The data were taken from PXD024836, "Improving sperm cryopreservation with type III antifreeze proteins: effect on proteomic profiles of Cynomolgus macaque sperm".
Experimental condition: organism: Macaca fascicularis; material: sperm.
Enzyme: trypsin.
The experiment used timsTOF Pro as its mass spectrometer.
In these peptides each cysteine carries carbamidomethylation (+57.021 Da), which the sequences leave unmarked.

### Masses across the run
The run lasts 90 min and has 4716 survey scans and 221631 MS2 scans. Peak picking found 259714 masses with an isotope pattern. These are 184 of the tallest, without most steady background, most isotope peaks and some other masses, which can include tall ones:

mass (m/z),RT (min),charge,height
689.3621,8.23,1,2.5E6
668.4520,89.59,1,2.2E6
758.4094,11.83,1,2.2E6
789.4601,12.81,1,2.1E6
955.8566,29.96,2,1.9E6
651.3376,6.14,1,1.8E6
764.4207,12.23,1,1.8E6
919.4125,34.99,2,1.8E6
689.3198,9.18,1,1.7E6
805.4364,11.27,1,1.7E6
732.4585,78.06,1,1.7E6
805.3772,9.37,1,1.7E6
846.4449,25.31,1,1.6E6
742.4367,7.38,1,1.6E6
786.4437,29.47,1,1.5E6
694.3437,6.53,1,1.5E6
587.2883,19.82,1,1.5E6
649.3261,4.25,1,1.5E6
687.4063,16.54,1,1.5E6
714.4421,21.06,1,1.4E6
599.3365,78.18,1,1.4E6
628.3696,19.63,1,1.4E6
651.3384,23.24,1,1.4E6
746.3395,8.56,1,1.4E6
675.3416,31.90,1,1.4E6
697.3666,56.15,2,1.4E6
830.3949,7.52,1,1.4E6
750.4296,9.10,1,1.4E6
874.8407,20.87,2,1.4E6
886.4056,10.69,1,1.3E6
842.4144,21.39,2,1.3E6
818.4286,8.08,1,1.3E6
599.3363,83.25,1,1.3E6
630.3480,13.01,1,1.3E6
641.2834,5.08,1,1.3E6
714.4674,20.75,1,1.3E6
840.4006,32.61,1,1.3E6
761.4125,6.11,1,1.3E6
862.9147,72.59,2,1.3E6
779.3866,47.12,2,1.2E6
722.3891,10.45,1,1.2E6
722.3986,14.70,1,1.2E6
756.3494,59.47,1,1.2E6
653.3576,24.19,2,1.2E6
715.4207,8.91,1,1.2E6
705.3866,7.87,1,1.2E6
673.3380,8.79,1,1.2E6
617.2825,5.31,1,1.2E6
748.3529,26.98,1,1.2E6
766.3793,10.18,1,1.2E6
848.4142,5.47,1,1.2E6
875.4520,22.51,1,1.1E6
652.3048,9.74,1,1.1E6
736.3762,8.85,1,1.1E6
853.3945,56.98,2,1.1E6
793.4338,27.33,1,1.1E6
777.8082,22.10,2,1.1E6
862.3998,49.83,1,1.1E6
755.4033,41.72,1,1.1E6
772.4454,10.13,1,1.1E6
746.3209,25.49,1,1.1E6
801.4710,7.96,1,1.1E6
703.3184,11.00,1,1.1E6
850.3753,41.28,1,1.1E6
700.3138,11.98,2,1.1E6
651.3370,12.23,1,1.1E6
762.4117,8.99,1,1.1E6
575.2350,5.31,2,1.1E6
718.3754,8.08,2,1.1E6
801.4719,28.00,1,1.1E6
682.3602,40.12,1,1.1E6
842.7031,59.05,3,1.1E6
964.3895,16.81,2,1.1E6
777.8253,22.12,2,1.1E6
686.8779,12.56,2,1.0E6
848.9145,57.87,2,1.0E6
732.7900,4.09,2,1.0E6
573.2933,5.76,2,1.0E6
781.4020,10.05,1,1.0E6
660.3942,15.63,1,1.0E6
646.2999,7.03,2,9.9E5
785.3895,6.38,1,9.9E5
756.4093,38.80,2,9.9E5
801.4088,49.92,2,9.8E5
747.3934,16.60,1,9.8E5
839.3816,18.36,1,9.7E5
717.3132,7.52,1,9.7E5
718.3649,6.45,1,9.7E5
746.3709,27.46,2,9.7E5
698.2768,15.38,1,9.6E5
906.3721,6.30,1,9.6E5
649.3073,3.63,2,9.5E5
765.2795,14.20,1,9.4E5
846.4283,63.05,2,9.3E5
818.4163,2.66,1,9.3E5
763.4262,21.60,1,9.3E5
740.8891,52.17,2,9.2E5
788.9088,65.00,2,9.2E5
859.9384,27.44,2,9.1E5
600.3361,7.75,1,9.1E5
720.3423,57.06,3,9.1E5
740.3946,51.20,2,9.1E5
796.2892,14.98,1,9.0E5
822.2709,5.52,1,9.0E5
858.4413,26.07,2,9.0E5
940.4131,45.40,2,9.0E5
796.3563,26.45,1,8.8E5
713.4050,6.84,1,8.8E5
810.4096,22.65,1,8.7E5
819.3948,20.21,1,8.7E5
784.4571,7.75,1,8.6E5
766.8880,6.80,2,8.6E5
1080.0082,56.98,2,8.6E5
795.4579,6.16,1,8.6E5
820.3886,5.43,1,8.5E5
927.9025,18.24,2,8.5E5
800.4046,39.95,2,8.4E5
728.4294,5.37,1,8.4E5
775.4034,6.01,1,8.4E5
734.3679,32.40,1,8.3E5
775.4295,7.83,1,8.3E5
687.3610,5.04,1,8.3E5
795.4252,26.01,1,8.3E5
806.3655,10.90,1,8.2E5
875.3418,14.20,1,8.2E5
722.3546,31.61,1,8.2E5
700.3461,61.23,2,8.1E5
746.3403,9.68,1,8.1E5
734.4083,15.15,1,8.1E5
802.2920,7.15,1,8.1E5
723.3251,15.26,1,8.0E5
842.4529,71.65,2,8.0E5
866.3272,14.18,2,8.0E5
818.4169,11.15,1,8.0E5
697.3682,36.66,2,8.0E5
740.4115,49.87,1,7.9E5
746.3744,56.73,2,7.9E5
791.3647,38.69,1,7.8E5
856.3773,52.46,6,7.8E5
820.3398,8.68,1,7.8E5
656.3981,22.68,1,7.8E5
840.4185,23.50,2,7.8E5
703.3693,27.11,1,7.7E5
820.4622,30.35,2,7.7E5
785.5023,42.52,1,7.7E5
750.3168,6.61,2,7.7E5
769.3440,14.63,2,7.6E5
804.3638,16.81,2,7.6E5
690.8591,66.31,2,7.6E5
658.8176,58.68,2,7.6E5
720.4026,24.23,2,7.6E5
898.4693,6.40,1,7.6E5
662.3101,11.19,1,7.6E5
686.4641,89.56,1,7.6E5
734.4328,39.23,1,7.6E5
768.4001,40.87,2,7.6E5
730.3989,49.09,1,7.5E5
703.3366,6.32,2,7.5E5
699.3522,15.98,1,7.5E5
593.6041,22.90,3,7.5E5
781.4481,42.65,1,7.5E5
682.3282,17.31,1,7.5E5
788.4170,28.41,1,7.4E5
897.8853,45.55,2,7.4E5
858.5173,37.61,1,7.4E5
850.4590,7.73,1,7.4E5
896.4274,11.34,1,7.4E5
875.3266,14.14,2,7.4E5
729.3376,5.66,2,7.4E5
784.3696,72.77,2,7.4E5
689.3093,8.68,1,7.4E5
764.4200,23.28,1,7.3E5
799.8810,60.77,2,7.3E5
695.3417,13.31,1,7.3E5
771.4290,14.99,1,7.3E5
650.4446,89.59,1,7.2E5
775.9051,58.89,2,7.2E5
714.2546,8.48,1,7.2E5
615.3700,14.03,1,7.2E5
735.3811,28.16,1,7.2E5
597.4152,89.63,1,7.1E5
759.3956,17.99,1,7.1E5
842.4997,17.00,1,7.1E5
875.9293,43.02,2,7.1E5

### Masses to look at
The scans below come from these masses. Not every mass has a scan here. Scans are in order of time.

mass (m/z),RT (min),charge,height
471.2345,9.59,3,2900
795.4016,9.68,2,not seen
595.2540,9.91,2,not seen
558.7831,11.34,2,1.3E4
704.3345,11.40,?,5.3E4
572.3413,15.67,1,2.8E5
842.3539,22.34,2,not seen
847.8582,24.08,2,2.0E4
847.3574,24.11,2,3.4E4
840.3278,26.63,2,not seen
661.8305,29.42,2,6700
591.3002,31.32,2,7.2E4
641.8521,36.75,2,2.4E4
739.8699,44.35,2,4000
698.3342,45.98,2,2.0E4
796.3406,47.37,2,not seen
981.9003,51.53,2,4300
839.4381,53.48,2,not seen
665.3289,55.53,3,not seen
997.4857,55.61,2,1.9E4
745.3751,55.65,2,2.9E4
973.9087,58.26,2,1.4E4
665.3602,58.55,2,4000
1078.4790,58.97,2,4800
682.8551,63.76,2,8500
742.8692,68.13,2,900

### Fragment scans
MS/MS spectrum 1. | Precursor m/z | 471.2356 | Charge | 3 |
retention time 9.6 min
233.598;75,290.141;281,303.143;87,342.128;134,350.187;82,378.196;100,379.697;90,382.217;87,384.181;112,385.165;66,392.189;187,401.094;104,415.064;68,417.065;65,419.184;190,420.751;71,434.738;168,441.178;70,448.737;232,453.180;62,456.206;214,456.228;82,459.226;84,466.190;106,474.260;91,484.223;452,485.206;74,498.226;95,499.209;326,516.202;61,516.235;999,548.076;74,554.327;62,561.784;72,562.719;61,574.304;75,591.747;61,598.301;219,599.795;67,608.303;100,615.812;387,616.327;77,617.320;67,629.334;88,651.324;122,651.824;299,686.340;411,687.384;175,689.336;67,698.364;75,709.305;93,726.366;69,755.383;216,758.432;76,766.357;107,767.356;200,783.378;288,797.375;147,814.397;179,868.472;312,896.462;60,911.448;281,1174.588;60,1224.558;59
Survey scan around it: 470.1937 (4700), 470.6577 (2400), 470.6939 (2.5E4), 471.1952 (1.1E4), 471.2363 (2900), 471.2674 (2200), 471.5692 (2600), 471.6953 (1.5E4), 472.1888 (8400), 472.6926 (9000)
Peptide candidates: unknown

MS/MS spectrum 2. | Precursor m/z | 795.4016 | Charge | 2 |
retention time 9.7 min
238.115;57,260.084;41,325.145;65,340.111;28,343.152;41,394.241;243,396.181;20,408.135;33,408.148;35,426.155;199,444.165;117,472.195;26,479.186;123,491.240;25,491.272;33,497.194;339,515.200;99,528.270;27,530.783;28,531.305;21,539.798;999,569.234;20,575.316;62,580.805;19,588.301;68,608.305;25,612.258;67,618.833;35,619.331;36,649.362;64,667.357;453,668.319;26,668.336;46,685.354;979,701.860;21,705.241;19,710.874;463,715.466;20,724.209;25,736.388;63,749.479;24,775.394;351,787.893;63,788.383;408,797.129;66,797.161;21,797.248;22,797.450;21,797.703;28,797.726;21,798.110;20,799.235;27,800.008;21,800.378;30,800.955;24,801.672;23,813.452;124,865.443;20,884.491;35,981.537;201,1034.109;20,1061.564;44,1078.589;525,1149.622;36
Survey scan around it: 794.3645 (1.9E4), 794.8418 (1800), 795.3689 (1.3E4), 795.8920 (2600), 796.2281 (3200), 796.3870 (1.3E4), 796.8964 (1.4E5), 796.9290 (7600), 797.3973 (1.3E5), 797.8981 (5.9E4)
Peptide candidates:
* NGNSRRPKAPDSYK (confidence 85%)
Marked peaks:
b9^2	491.272
b10^2	539.798
b11-18^2	588.301
b6-17	668.319
b6	685.354
b9	981.537
b10	1078.589

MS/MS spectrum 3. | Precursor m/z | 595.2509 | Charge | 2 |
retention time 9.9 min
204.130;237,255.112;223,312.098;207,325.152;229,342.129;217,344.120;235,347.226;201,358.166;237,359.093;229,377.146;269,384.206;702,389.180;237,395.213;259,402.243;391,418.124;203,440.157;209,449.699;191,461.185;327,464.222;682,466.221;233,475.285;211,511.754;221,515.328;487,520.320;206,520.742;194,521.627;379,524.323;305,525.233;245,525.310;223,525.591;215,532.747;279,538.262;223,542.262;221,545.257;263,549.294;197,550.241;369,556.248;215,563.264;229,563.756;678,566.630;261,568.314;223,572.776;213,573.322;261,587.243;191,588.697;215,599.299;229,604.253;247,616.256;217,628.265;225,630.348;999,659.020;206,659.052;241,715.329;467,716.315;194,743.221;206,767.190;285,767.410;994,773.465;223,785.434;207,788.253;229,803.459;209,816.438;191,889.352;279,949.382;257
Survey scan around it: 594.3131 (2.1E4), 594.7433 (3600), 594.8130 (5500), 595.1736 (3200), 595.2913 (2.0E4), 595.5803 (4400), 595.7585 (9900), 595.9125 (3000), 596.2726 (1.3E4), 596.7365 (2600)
Peptide candidates:
* M(ox)DCHDLLNR (confidence 99%)
Marked peaks:
y6^2	384.206
y3	402.243
y7^2	464.222
y4	515.328
y5	630.348
y6	767.410
b6	788.253

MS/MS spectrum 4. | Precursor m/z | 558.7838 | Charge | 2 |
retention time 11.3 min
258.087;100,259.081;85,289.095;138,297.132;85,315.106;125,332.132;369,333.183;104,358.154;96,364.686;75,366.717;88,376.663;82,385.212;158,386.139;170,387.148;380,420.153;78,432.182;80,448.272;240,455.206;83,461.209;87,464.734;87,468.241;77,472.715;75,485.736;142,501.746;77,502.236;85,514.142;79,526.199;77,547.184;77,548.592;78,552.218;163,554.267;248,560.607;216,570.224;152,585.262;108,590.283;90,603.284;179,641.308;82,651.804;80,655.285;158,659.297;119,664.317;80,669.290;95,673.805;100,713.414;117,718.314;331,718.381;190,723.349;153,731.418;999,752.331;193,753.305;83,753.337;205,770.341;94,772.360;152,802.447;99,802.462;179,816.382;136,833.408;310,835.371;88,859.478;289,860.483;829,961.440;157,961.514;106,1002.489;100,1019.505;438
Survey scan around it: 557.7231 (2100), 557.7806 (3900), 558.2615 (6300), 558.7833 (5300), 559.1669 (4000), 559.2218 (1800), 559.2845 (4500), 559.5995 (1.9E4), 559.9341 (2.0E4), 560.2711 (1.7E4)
Peptide candidates:
* PCGAPSVTVTK (confidence 99%)
Marked peaks:
b2	258.087
int CGA	289.095
b3	315.106
b4	386.139
y4	448.272
y10-17^2	501.746
b6-18	552.218
b6	570.224
b7	669.290
y7-18	713.414
y7	731.418
b8-18	752.331
b8	770.341
y8	802.462
y9	859.478
y10-17	1002.489
y10	1019.505

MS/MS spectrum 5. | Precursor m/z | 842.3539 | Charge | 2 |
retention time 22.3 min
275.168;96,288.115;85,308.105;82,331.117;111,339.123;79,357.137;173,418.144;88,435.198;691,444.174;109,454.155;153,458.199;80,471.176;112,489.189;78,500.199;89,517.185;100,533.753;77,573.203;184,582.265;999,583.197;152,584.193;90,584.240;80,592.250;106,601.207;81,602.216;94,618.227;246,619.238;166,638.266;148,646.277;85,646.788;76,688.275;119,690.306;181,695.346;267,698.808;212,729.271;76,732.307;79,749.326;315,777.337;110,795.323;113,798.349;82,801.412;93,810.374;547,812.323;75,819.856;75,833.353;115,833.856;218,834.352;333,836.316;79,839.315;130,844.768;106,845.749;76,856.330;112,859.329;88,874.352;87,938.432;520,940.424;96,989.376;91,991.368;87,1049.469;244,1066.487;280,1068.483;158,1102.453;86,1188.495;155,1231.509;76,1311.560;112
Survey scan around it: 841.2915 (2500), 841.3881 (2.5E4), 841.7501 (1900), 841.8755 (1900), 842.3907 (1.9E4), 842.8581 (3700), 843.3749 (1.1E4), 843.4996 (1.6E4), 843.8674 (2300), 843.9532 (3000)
Peptide candidates:
* DATSNEQQDLFCQK (confidence 99%)
Marked peaks:
y2	275.168
b3	288.115
int FC	308.105
b4-18	357.137
y3	435.198
b5-18	471.176
b5	489.189
y8^2	533.753
y4	582.265
b6-17	601.207
b6	618.227
y10-18^2	646.277
y5	695.346
y11^2	698.808
b7-17	729.271
y12^2	749.326
y6	810.374
prec-18^2	833.353
prec-17^2	833.856
prec-17^2 M+1	834.352
b8-18	856.330
b8	874.352
y7	938.432
b9	989.376
y8-17	1049.469
y8	1066.487
b10	1102.453
b11-18	1231.509

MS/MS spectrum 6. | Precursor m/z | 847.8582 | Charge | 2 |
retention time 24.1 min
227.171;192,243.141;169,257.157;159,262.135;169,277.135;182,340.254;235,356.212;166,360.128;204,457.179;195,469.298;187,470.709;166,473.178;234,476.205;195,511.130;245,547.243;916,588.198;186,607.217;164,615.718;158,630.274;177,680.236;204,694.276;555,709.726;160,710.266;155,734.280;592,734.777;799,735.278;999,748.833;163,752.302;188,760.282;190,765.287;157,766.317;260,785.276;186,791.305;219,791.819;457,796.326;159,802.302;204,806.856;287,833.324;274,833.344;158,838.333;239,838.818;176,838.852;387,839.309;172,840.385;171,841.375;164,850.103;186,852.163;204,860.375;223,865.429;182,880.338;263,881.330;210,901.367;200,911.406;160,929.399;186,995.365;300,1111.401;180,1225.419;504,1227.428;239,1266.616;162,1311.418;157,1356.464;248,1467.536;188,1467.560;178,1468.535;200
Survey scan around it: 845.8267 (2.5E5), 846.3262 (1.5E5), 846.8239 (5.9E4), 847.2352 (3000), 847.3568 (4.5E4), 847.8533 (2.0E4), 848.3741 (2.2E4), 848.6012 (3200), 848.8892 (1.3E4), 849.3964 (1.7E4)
Peptide candidates:
* IILEDDN(deam)DAM(ox)ADADR via the M+1 peak (confidence 50%)
Marked peaks:
b2	227.171
b3	340.254
int ILE	356.212
b4	469.298
y4	476.205
y5	547.243
y6-64	630.274
y6	694.276
y13^2	734.280
y13^2 M+1	734.777
y13^2 M+2	735.278
prec-17^2	838.852
y8	880.338
b8	929.399
y9	995.365
y11	1225.419
y13	1467.536
y13 M+1	1468.535

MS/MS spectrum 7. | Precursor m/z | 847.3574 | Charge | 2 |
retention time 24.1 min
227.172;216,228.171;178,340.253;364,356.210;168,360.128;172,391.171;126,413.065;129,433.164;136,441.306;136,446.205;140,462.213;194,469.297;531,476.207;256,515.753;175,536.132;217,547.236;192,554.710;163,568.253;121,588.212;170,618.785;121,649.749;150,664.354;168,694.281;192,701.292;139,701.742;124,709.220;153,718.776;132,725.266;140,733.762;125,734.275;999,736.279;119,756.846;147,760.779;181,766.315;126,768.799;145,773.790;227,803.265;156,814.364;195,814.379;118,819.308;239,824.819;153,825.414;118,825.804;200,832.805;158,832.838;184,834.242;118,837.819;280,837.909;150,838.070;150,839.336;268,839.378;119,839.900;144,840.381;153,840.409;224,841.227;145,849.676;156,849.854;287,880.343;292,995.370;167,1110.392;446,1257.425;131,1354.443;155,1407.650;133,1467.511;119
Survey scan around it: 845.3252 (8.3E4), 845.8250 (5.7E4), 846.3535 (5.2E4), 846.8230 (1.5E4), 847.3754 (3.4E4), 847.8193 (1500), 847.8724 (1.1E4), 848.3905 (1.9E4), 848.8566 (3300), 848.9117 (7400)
Peptide candidates:
* IILEDDN(deam)DAM(ox)ADADR (confidence 99%)
Marked peaks:
b2	227.172
b3	340.253
a4	441.306
b4	469.297
y4	476.207
y5	547.236
y6	694.281
y13-18^2	725.266
y13^2	734.275
b7	814.379
y8	880.343
y9	995.370
y10	1110.392
y12	1354.443

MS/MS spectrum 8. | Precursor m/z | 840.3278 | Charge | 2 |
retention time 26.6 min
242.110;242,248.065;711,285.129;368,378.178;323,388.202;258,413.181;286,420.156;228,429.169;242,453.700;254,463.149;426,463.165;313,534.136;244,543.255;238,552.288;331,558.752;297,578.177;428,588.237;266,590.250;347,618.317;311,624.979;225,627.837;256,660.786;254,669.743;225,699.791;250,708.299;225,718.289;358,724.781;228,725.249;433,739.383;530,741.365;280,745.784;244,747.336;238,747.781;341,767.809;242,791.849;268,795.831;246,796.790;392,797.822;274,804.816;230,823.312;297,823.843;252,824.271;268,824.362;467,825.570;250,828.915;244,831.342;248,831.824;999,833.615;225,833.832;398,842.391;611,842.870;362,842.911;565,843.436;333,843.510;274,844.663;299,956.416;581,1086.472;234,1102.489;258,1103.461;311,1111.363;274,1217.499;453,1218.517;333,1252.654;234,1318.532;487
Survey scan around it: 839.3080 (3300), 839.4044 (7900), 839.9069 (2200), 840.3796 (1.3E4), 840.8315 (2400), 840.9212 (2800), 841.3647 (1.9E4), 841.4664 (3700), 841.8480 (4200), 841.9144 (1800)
Peptide candidates:
* SCNTDFDCQEYLK (confidence 55%)
Marked peaks:
b2	248.065
b4	463.165
y4	552.288
b5	578.177
y11-17^2	708.299
b6	725.249
prec-18^2	831.342
prec-17^2	831.824
y8	1102.489
b9-17	1111.363
y9	1217.499
y10	1318.532

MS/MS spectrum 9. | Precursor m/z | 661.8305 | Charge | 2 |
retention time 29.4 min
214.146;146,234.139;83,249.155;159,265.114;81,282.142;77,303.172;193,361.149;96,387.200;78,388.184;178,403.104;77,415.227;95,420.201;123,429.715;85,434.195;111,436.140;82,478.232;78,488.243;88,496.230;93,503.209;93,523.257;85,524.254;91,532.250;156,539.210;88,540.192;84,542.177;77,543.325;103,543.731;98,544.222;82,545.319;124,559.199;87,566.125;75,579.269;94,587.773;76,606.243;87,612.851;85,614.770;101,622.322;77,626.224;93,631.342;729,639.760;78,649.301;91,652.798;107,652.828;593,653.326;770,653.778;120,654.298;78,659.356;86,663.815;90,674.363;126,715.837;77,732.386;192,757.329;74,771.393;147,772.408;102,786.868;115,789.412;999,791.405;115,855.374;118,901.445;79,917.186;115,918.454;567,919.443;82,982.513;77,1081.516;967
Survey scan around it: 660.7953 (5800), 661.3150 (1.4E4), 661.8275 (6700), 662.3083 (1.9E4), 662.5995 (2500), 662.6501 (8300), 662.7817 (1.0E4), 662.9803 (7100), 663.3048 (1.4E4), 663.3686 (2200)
Peptide candidates:
* QIYEGTSQIQR (confidence 99%)
Marked peaks:
y2	303.172
b3-18	387.200
b3-17	388.184
y9-18^2	532.250
y5	631.342
prec-18^2	652.828
prec-17^2	653.326
y6	732.386
y7-18	771.393
y7	789.412
y8	918.454
y9	1081.516

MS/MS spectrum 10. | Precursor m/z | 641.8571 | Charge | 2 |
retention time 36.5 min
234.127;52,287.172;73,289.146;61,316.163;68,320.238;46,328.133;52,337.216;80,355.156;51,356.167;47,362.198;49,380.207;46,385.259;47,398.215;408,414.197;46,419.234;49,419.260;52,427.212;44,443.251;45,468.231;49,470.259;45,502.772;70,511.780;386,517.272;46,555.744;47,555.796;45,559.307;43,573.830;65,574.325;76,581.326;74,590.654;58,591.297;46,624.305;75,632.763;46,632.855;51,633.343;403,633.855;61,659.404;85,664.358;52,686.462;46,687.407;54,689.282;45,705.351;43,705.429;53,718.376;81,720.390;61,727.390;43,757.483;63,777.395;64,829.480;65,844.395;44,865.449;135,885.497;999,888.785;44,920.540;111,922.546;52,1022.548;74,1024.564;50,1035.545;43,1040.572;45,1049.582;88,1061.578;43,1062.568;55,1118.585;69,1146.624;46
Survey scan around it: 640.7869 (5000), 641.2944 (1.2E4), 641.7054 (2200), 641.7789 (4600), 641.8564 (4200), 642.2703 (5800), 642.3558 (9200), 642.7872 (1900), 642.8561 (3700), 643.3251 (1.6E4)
Peptide candidates:
* LFHPEQLITGK (confidence 30%)
* IFHPEQLITGK (confidence 30%)
The sequence fits with Ile and with Leu.
Marked peaks for the leading candidate:
y3-18	287.172
int PEQ	355.156
b3-18	380.207
b3	398.215
y8^2	443.251
y9-18^2	502.772
y9^2	511.780
int PEQLI	581.326
b5	624.305
prec-18^2	632.855
prec-17^2	633.343
y6	659.404
b7	865.449
y8	885.497
y9	1022.548
b10-18	1118.585

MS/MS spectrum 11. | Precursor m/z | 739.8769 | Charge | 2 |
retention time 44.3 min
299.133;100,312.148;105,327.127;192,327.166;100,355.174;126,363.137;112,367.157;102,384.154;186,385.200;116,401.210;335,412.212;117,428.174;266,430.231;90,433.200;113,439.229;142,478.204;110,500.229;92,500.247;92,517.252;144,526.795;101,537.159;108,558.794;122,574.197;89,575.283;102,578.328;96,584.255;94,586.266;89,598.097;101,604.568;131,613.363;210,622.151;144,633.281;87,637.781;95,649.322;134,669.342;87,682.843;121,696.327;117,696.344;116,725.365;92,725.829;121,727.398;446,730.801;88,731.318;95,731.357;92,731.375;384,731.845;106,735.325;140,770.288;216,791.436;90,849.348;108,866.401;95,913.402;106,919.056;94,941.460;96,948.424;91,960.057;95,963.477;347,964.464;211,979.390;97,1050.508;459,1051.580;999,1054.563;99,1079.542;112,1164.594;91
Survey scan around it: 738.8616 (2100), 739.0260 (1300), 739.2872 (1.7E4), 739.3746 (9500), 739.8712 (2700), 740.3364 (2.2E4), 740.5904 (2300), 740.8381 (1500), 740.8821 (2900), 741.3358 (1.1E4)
Peptide candidates:
* PNDTPQVNVLPER (confidence 75%)
Marked peaks:
a3	299.133
b3	327.127
int TPQ	327.166
y3	401.210
b4	428.174
int PQVN	439.229
y5	613.363
y12-17^2	682.843
y6	727.398
prec-17^2	731.375
b7-17	735.325
b8	866.401
b9-17	948.424
y9	1051.580

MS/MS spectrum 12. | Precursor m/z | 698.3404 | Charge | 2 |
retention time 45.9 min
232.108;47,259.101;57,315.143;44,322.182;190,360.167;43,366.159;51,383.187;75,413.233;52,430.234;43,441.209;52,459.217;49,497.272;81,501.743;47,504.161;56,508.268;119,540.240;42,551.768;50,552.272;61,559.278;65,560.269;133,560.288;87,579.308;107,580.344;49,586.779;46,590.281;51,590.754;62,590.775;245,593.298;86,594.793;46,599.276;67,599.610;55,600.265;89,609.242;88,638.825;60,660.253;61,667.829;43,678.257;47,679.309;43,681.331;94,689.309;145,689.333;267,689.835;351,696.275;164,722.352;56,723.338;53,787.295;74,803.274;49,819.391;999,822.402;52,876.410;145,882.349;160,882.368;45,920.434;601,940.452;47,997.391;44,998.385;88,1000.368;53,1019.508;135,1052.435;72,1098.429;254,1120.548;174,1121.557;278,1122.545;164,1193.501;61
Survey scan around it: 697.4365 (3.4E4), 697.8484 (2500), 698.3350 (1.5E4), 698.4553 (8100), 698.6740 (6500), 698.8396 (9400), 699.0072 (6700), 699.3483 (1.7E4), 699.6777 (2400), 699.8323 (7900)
Peptide candidates:
* QFTVTPEGVDFR (confidence 99%)
Marked peaks:
b2-17	259.101
y2	322.182
int PEGV	383.187
b4-17	459.217
y9-17^2	501.743
y10-18^2	551.768
y10-17^2	552.272
b5-18	559.278
b5-17	560.269
y5	593.298
prec-18^2	689.333
prec-17^2	689.835
y6	722.352
y7	819.391
y8	920.434
y9	1019.508
y10	1120.548

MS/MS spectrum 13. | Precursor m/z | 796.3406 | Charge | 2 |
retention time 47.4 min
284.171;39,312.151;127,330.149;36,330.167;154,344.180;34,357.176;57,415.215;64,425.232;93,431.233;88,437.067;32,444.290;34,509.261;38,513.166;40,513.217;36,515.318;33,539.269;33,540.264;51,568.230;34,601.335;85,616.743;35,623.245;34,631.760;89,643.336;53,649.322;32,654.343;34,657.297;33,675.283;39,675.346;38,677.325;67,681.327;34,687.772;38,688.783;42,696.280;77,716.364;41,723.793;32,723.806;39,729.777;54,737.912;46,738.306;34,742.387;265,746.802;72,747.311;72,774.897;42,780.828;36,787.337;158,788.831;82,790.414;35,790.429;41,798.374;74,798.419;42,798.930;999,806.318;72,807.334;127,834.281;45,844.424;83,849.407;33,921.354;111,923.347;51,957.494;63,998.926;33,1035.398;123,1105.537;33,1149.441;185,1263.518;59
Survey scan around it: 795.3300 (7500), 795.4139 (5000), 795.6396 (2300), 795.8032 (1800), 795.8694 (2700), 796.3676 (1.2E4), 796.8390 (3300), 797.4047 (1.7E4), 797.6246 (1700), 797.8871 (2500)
Peptide candidates:
* VTELNNDMEMMHK (confidence 99%)
Marked peaks:
y2	284.171
b3-18	312.151
b3	330.167
int TEL	344.180
int ELN	357.176
y3	415.215
b4-18	425.232
b5-18	539.269
b5-17	540.264
y10-17^2	623.245
y10^2	631.760
y5-18	657.297
y5	675.283
y11-17^2	687.772
y11^2	696.280
y12-17^2	738.306
y12^2	746.802
prec-18^2	787.337
y6	806.318
y7	921.354
y8	1035.398
y9	1149.441

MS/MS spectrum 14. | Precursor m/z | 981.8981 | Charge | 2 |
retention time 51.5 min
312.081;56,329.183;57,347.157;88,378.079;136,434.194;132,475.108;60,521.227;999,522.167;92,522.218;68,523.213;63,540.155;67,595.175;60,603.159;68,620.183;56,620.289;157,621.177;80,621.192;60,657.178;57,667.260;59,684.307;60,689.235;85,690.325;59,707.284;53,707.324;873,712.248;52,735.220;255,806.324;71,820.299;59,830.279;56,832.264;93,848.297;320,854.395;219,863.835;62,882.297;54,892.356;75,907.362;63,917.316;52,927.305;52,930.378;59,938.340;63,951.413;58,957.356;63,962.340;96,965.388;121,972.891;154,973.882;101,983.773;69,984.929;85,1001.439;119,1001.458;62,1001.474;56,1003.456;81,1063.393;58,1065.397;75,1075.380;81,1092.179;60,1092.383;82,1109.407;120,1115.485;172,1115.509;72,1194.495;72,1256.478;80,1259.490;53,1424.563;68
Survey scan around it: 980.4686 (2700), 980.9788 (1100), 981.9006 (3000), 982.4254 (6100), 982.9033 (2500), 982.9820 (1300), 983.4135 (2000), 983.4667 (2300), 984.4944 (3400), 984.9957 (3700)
Peptide candidates:
* DDM(ox)DQNLNFFSVSSDGR (confidence 99%)
Marked peaks:
y3	347.157
y4	434.194
b4-18	475.108
y5	521.227
b5-18	603.159
y6	620.289
b5	621.177
y7	707.324
b6	735.220
b7-18	830.279
b7	848.297
y8	854.395
b8	962.340
prec-18^2	972.891
y9	1001.474
b9-17	1092.383
b9	1109.407
y10	1115.509
b10	1256.478
b12-18	1424.563

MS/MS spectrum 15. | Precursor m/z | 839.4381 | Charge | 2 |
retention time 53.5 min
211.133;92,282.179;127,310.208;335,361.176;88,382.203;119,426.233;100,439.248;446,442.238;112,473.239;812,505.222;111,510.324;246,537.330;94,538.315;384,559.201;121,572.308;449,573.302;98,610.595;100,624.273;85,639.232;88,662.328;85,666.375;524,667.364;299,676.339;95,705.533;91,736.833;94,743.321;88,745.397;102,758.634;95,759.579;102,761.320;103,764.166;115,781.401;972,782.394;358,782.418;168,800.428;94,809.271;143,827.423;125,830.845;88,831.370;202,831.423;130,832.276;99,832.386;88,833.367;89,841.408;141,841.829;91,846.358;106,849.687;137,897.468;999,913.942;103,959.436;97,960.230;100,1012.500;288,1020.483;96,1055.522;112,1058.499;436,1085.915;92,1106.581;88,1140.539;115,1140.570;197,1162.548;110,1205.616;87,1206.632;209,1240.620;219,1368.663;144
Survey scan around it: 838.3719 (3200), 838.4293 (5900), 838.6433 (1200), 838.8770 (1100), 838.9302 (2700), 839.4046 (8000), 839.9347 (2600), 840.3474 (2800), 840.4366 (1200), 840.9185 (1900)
Peptide candidates:
* PLVEVQDPVEVPSGGR (confidence 99%)
Marked peaks:
b3	310.208
b4	439.248
y5	473.239
a5	510.324
b5	538.315
y6	572.308
b6	666.375
y13-17^2	676.339
b7	781.401
y15-17^2	782.394
y8-18	782.418
y8	800.428
y9	897.468
y10	1012.500
b10	1106.581
y11	1140.570
b11	1205.616
y13	1368.663

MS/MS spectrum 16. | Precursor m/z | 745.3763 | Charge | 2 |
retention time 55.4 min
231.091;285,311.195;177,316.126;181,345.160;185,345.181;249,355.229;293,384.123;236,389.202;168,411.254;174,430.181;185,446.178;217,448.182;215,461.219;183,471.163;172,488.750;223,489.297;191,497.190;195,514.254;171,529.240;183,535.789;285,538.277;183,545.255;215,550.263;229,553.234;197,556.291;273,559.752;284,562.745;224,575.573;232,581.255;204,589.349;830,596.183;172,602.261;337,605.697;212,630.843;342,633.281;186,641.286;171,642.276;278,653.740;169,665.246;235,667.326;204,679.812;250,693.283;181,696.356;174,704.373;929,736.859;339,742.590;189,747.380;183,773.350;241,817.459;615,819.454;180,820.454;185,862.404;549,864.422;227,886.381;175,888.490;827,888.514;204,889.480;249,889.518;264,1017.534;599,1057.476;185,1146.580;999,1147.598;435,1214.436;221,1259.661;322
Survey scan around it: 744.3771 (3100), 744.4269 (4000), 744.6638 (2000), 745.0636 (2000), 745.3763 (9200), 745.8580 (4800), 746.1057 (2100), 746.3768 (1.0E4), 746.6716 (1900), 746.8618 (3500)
Peptide candidates:
* TEIEEALDTDLLK (confidence 99%)
Marked peaks:
y5	589.349
b5	602.261
y6	704.373
prec-17^2	736.859
y7	817.459
y8	888.490
y9	1017.534
y10	1146.580
y11	1259.661

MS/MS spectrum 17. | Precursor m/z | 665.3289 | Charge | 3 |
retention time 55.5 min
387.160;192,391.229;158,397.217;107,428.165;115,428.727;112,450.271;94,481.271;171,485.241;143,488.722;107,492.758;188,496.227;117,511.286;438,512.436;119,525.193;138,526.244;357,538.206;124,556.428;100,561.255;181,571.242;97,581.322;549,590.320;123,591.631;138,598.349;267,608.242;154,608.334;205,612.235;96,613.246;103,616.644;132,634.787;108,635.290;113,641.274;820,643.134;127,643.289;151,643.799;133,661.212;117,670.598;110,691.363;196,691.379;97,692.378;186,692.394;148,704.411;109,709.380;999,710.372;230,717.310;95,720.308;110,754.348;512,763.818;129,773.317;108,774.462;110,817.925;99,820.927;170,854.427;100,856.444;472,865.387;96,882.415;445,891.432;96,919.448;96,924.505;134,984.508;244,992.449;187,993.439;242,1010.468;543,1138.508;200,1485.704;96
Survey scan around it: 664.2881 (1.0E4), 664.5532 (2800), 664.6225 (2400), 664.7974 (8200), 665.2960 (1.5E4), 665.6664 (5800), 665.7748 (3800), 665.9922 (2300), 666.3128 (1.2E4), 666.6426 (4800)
Peptide candidates:
* TPPTLAQFQQQIDSYEK (confidence 99%)
Marked peaks:
y4	526.244
y9-17^2	561.255
b6	581.322
int PPTLAQ	608.334
y10-17^2	634.787
y10-17^2 M+1	635.290
y5	641.274
y10^2	643.289
b7-18	691.379
b7	709.380
y6	754.348
b8	856.444
y7-17	865.387
y7	882.415
b9	984.508
y8-18	992.449
y8-17	993.439
y8	1010.468
y9	1138.508

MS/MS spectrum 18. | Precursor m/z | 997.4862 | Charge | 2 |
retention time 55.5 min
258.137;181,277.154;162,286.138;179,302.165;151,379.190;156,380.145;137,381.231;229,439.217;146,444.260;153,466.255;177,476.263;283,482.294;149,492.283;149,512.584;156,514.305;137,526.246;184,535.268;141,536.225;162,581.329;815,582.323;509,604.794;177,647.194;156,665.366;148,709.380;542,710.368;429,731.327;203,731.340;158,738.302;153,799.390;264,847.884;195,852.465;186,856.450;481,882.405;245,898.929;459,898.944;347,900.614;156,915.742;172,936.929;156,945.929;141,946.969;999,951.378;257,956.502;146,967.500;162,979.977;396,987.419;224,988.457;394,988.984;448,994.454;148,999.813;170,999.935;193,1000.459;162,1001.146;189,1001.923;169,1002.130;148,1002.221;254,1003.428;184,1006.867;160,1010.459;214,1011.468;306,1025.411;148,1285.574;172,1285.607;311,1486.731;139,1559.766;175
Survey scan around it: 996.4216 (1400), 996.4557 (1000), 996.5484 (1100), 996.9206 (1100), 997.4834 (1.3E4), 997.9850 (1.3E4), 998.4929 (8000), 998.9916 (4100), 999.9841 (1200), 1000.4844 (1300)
Same neutral mass as scan 17, in a different charge state and at about the same time. Recurring here: scan 17's b6, b7, b8, y4, y7 and y8.
Peptide candidates:
* TPPTLAQFQQQIDSYEK (confidence 99%)
Marked peaks:
b4-18	379.190
int SYE	380.145
y3	439.217
b5-18	492.283
y4	526.246
b6	581.329
b7	709.380
y13^2	799.390
b8	856.450
y7	882.405
y16^2	946.969
b9-17	967.500
prec-17^2	988.984
y8	1010.459
y10	1285.607

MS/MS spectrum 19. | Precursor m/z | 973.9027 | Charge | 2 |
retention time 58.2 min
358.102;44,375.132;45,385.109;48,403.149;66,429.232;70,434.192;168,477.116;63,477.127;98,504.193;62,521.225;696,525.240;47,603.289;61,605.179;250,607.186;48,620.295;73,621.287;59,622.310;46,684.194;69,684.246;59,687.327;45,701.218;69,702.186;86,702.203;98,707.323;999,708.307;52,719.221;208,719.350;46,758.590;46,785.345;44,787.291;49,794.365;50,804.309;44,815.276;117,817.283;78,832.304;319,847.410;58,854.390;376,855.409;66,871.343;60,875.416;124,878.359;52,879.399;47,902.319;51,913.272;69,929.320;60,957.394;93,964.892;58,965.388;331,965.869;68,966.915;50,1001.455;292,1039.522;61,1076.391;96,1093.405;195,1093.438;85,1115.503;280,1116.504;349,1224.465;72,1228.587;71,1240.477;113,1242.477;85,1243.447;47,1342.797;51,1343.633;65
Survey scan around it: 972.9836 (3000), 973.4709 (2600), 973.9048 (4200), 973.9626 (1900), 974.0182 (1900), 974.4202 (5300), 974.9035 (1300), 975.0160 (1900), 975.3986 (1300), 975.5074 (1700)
Against scan 14, this peptide measures about 15.99 Da lighter. Recurring here: scan 14's y4, y5, y6, y7, y8, y9 and y10. Moved by the same mass: that scan's b5 to 605.179, b6 to 719.221, b7 to 832.304, b9 to 1093.405, b10 to 1240.477.
Peptide candidates:
* DDMDQNLNFFSVSSDGR (confidence 99%)
Marked peaks:
y4	434.192
b4	477.127
y5-17	504.193
y5	521.225
b5	605.179
y6	620.295
y7	707.323
b6	719.221
a7	804.309
b7-17	815.276
b7	832.304
y8	854.390
b8-17	929.320
prec-18^2	964.892
prec-17^2	965.388
y9	1001.455
b9-17	1076.391
b9	1093.405
y10	1115.503
y10 M+1	1116.504
y11	1228.587
b10	1240.477

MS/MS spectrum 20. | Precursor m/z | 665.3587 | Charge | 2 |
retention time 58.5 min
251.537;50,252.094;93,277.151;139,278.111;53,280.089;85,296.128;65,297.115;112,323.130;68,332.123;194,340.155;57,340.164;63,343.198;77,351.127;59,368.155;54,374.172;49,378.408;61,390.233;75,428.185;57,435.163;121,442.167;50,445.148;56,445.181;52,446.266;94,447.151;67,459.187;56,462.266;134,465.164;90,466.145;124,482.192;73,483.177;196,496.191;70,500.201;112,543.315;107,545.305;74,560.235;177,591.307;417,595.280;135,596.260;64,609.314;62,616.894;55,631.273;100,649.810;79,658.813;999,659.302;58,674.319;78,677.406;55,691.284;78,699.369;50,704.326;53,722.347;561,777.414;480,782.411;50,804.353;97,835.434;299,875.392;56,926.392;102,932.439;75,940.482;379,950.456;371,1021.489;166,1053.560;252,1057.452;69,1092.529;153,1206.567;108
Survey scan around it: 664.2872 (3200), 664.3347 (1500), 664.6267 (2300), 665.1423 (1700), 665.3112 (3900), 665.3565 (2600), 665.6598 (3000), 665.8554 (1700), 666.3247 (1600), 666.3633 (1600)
Peptide candidates:
* IYIYSFPGLTR (confidence 99%)
Marked peaks:
b2	277.151
b3	390.233
y4	446.266
y5	543.315
y7	777.414
y8	940.482
y9	1053.560

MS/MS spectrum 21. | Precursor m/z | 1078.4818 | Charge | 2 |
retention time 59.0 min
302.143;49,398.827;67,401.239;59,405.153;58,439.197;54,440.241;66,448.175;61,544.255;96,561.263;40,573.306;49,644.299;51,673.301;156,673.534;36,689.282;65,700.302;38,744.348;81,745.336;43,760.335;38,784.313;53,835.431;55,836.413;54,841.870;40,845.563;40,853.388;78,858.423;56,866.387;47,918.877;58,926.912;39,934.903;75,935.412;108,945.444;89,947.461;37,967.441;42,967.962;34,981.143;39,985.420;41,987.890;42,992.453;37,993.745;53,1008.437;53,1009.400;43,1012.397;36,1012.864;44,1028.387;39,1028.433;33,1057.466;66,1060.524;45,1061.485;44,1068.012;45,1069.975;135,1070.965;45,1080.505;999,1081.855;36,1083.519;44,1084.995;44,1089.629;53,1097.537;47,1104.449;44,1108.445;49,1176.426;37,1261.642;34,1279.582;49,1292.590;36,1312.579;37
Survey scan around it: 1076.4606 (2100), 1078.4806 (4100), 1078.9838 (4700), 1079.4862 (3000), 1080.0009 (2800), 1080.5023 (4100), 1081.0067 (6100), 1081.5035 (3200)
Peptide candidates:
* TSVLCTDSYNASLAAYHPW (confidence 90%)
Marked peaks:
y2	302.143
b4	401.239
y3	439.197
b5	561.263
b6-18	644.299
y5	673.301
y16^2	934.903
y16^2 M+1	935.412
b18-18^2	967.441
prec-17^2	1069.975
y11	1292.590

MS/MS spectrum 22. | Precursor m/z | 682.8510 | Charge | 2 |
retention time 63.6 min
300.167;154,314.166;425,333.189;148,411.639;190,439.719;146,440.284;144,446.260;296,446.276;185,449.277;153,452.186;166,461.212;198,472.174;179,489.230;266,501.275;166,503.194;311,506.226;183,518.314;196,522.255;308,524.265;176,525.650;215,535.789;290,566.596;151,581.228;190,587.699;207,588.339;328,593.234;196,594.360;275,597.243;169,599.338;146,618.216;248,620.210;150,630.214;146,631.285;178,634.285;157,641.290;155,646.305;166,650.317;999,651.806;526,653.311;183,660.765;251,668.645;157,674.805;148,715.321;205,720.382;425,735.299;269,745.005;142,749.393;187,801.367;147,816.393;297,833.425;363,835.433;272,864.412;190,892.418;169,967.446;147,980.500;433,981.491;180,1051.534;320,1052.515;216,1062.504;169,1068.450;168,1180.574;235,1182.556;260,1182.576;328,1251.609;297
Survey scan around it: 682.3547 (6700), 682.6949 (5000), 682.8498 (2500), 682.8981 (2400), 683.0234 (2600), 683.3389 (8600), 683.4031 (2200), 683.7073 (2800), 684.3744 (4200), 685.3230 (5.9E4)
Peptide candidates:
* IAEAFNMAALWK (confidence 99%)
Marked peaks:
b3	314.166
y2	333.189
y3	446.276
y5	588.339
b6	646.305
y7-17	816.393
y7	833.425
y8	980.500
y9	1051.534
y10	1180.574
y11	1251.609

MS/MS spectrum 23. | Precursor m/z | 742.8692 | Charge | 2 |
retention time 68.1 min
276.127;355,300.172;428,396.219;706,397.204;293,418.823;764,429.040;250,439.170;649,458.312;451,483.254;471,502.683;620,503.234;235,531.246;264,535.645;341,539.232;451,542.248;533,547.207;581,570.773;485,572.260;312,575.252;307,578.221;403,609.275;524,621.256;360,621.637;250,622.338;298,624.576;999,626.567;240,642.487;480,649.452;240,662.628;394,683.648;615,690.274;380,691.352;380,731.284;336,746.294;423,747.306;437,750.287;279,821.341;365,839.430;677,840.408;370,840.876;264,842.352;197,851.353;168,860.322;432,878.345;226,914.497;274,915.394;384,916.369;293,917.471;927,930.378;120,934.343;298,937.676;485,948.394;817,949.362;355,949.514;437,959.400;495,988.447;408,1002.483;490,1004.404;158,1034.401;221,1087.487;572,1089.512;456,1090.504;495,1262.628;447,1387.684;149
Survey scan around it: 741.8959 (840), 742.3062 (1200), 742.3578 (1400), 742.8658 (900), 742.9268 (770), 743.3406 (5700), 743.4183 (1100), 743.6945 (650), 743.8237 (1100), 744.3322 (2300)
Peptide candidates:
* PAGGISYVVYEAMK (confidence 60%)
Marked peaks:
b5	396.219
b6	483.254
y7	839.430
y8	1002.483
y9	1089.512
y13	1387.684

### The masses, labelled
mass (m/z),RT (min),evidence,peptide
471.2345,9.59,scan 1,no label
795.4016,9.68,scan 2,NGNSRRPKAPDSYK
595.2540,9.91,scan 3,M(ox)DCHDLLNR
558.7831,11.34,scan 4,PCGAPSVTVTK
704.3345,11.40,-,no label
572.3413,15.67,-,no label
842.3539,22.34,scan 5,DATSNEQQDLFCQK
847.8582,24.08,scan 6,IILEDDN(deam)DAM(ox)ADADR via the M+1 peak (only a guess)
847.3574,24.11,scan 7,IILEDDN(deam)DAM(ox)ADADR
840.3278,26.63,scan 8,SCNTDFDCQEYLK (uncertain)
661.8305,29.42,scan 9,QIYEGTSQIQR
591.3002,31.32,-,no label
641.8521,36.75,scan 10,LFHPEQLITGK (only a guess)
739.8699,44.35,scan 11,PNDTPQVNVLPER (uncertain)
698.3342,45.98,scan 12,QFTVTPEGVDFR
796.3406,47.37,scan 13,VTELNNDMEMMHK
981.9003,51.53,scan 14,DDM(ox)DQNLNFFSVSSDGR
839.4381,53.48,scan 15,PLVEVQDPVEVPSGGR
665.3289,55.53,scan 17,TPPTLAQFQQQIDSYEK
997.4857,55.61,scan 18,TPPTLAQFQQQIDSYEK
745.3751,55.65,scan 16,TEIEEALDTDLLK
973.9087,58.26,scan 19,DDMDQNLNFFSVSSDGR
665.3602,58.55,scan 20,IYIYSFPGLTR
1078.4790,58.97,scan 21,TSVLCTDSYNASLAAYHPW
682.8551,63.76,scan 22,IAEAFNMAALWK
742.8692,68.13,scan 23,PAGGISYVVYEAMK (uncertain)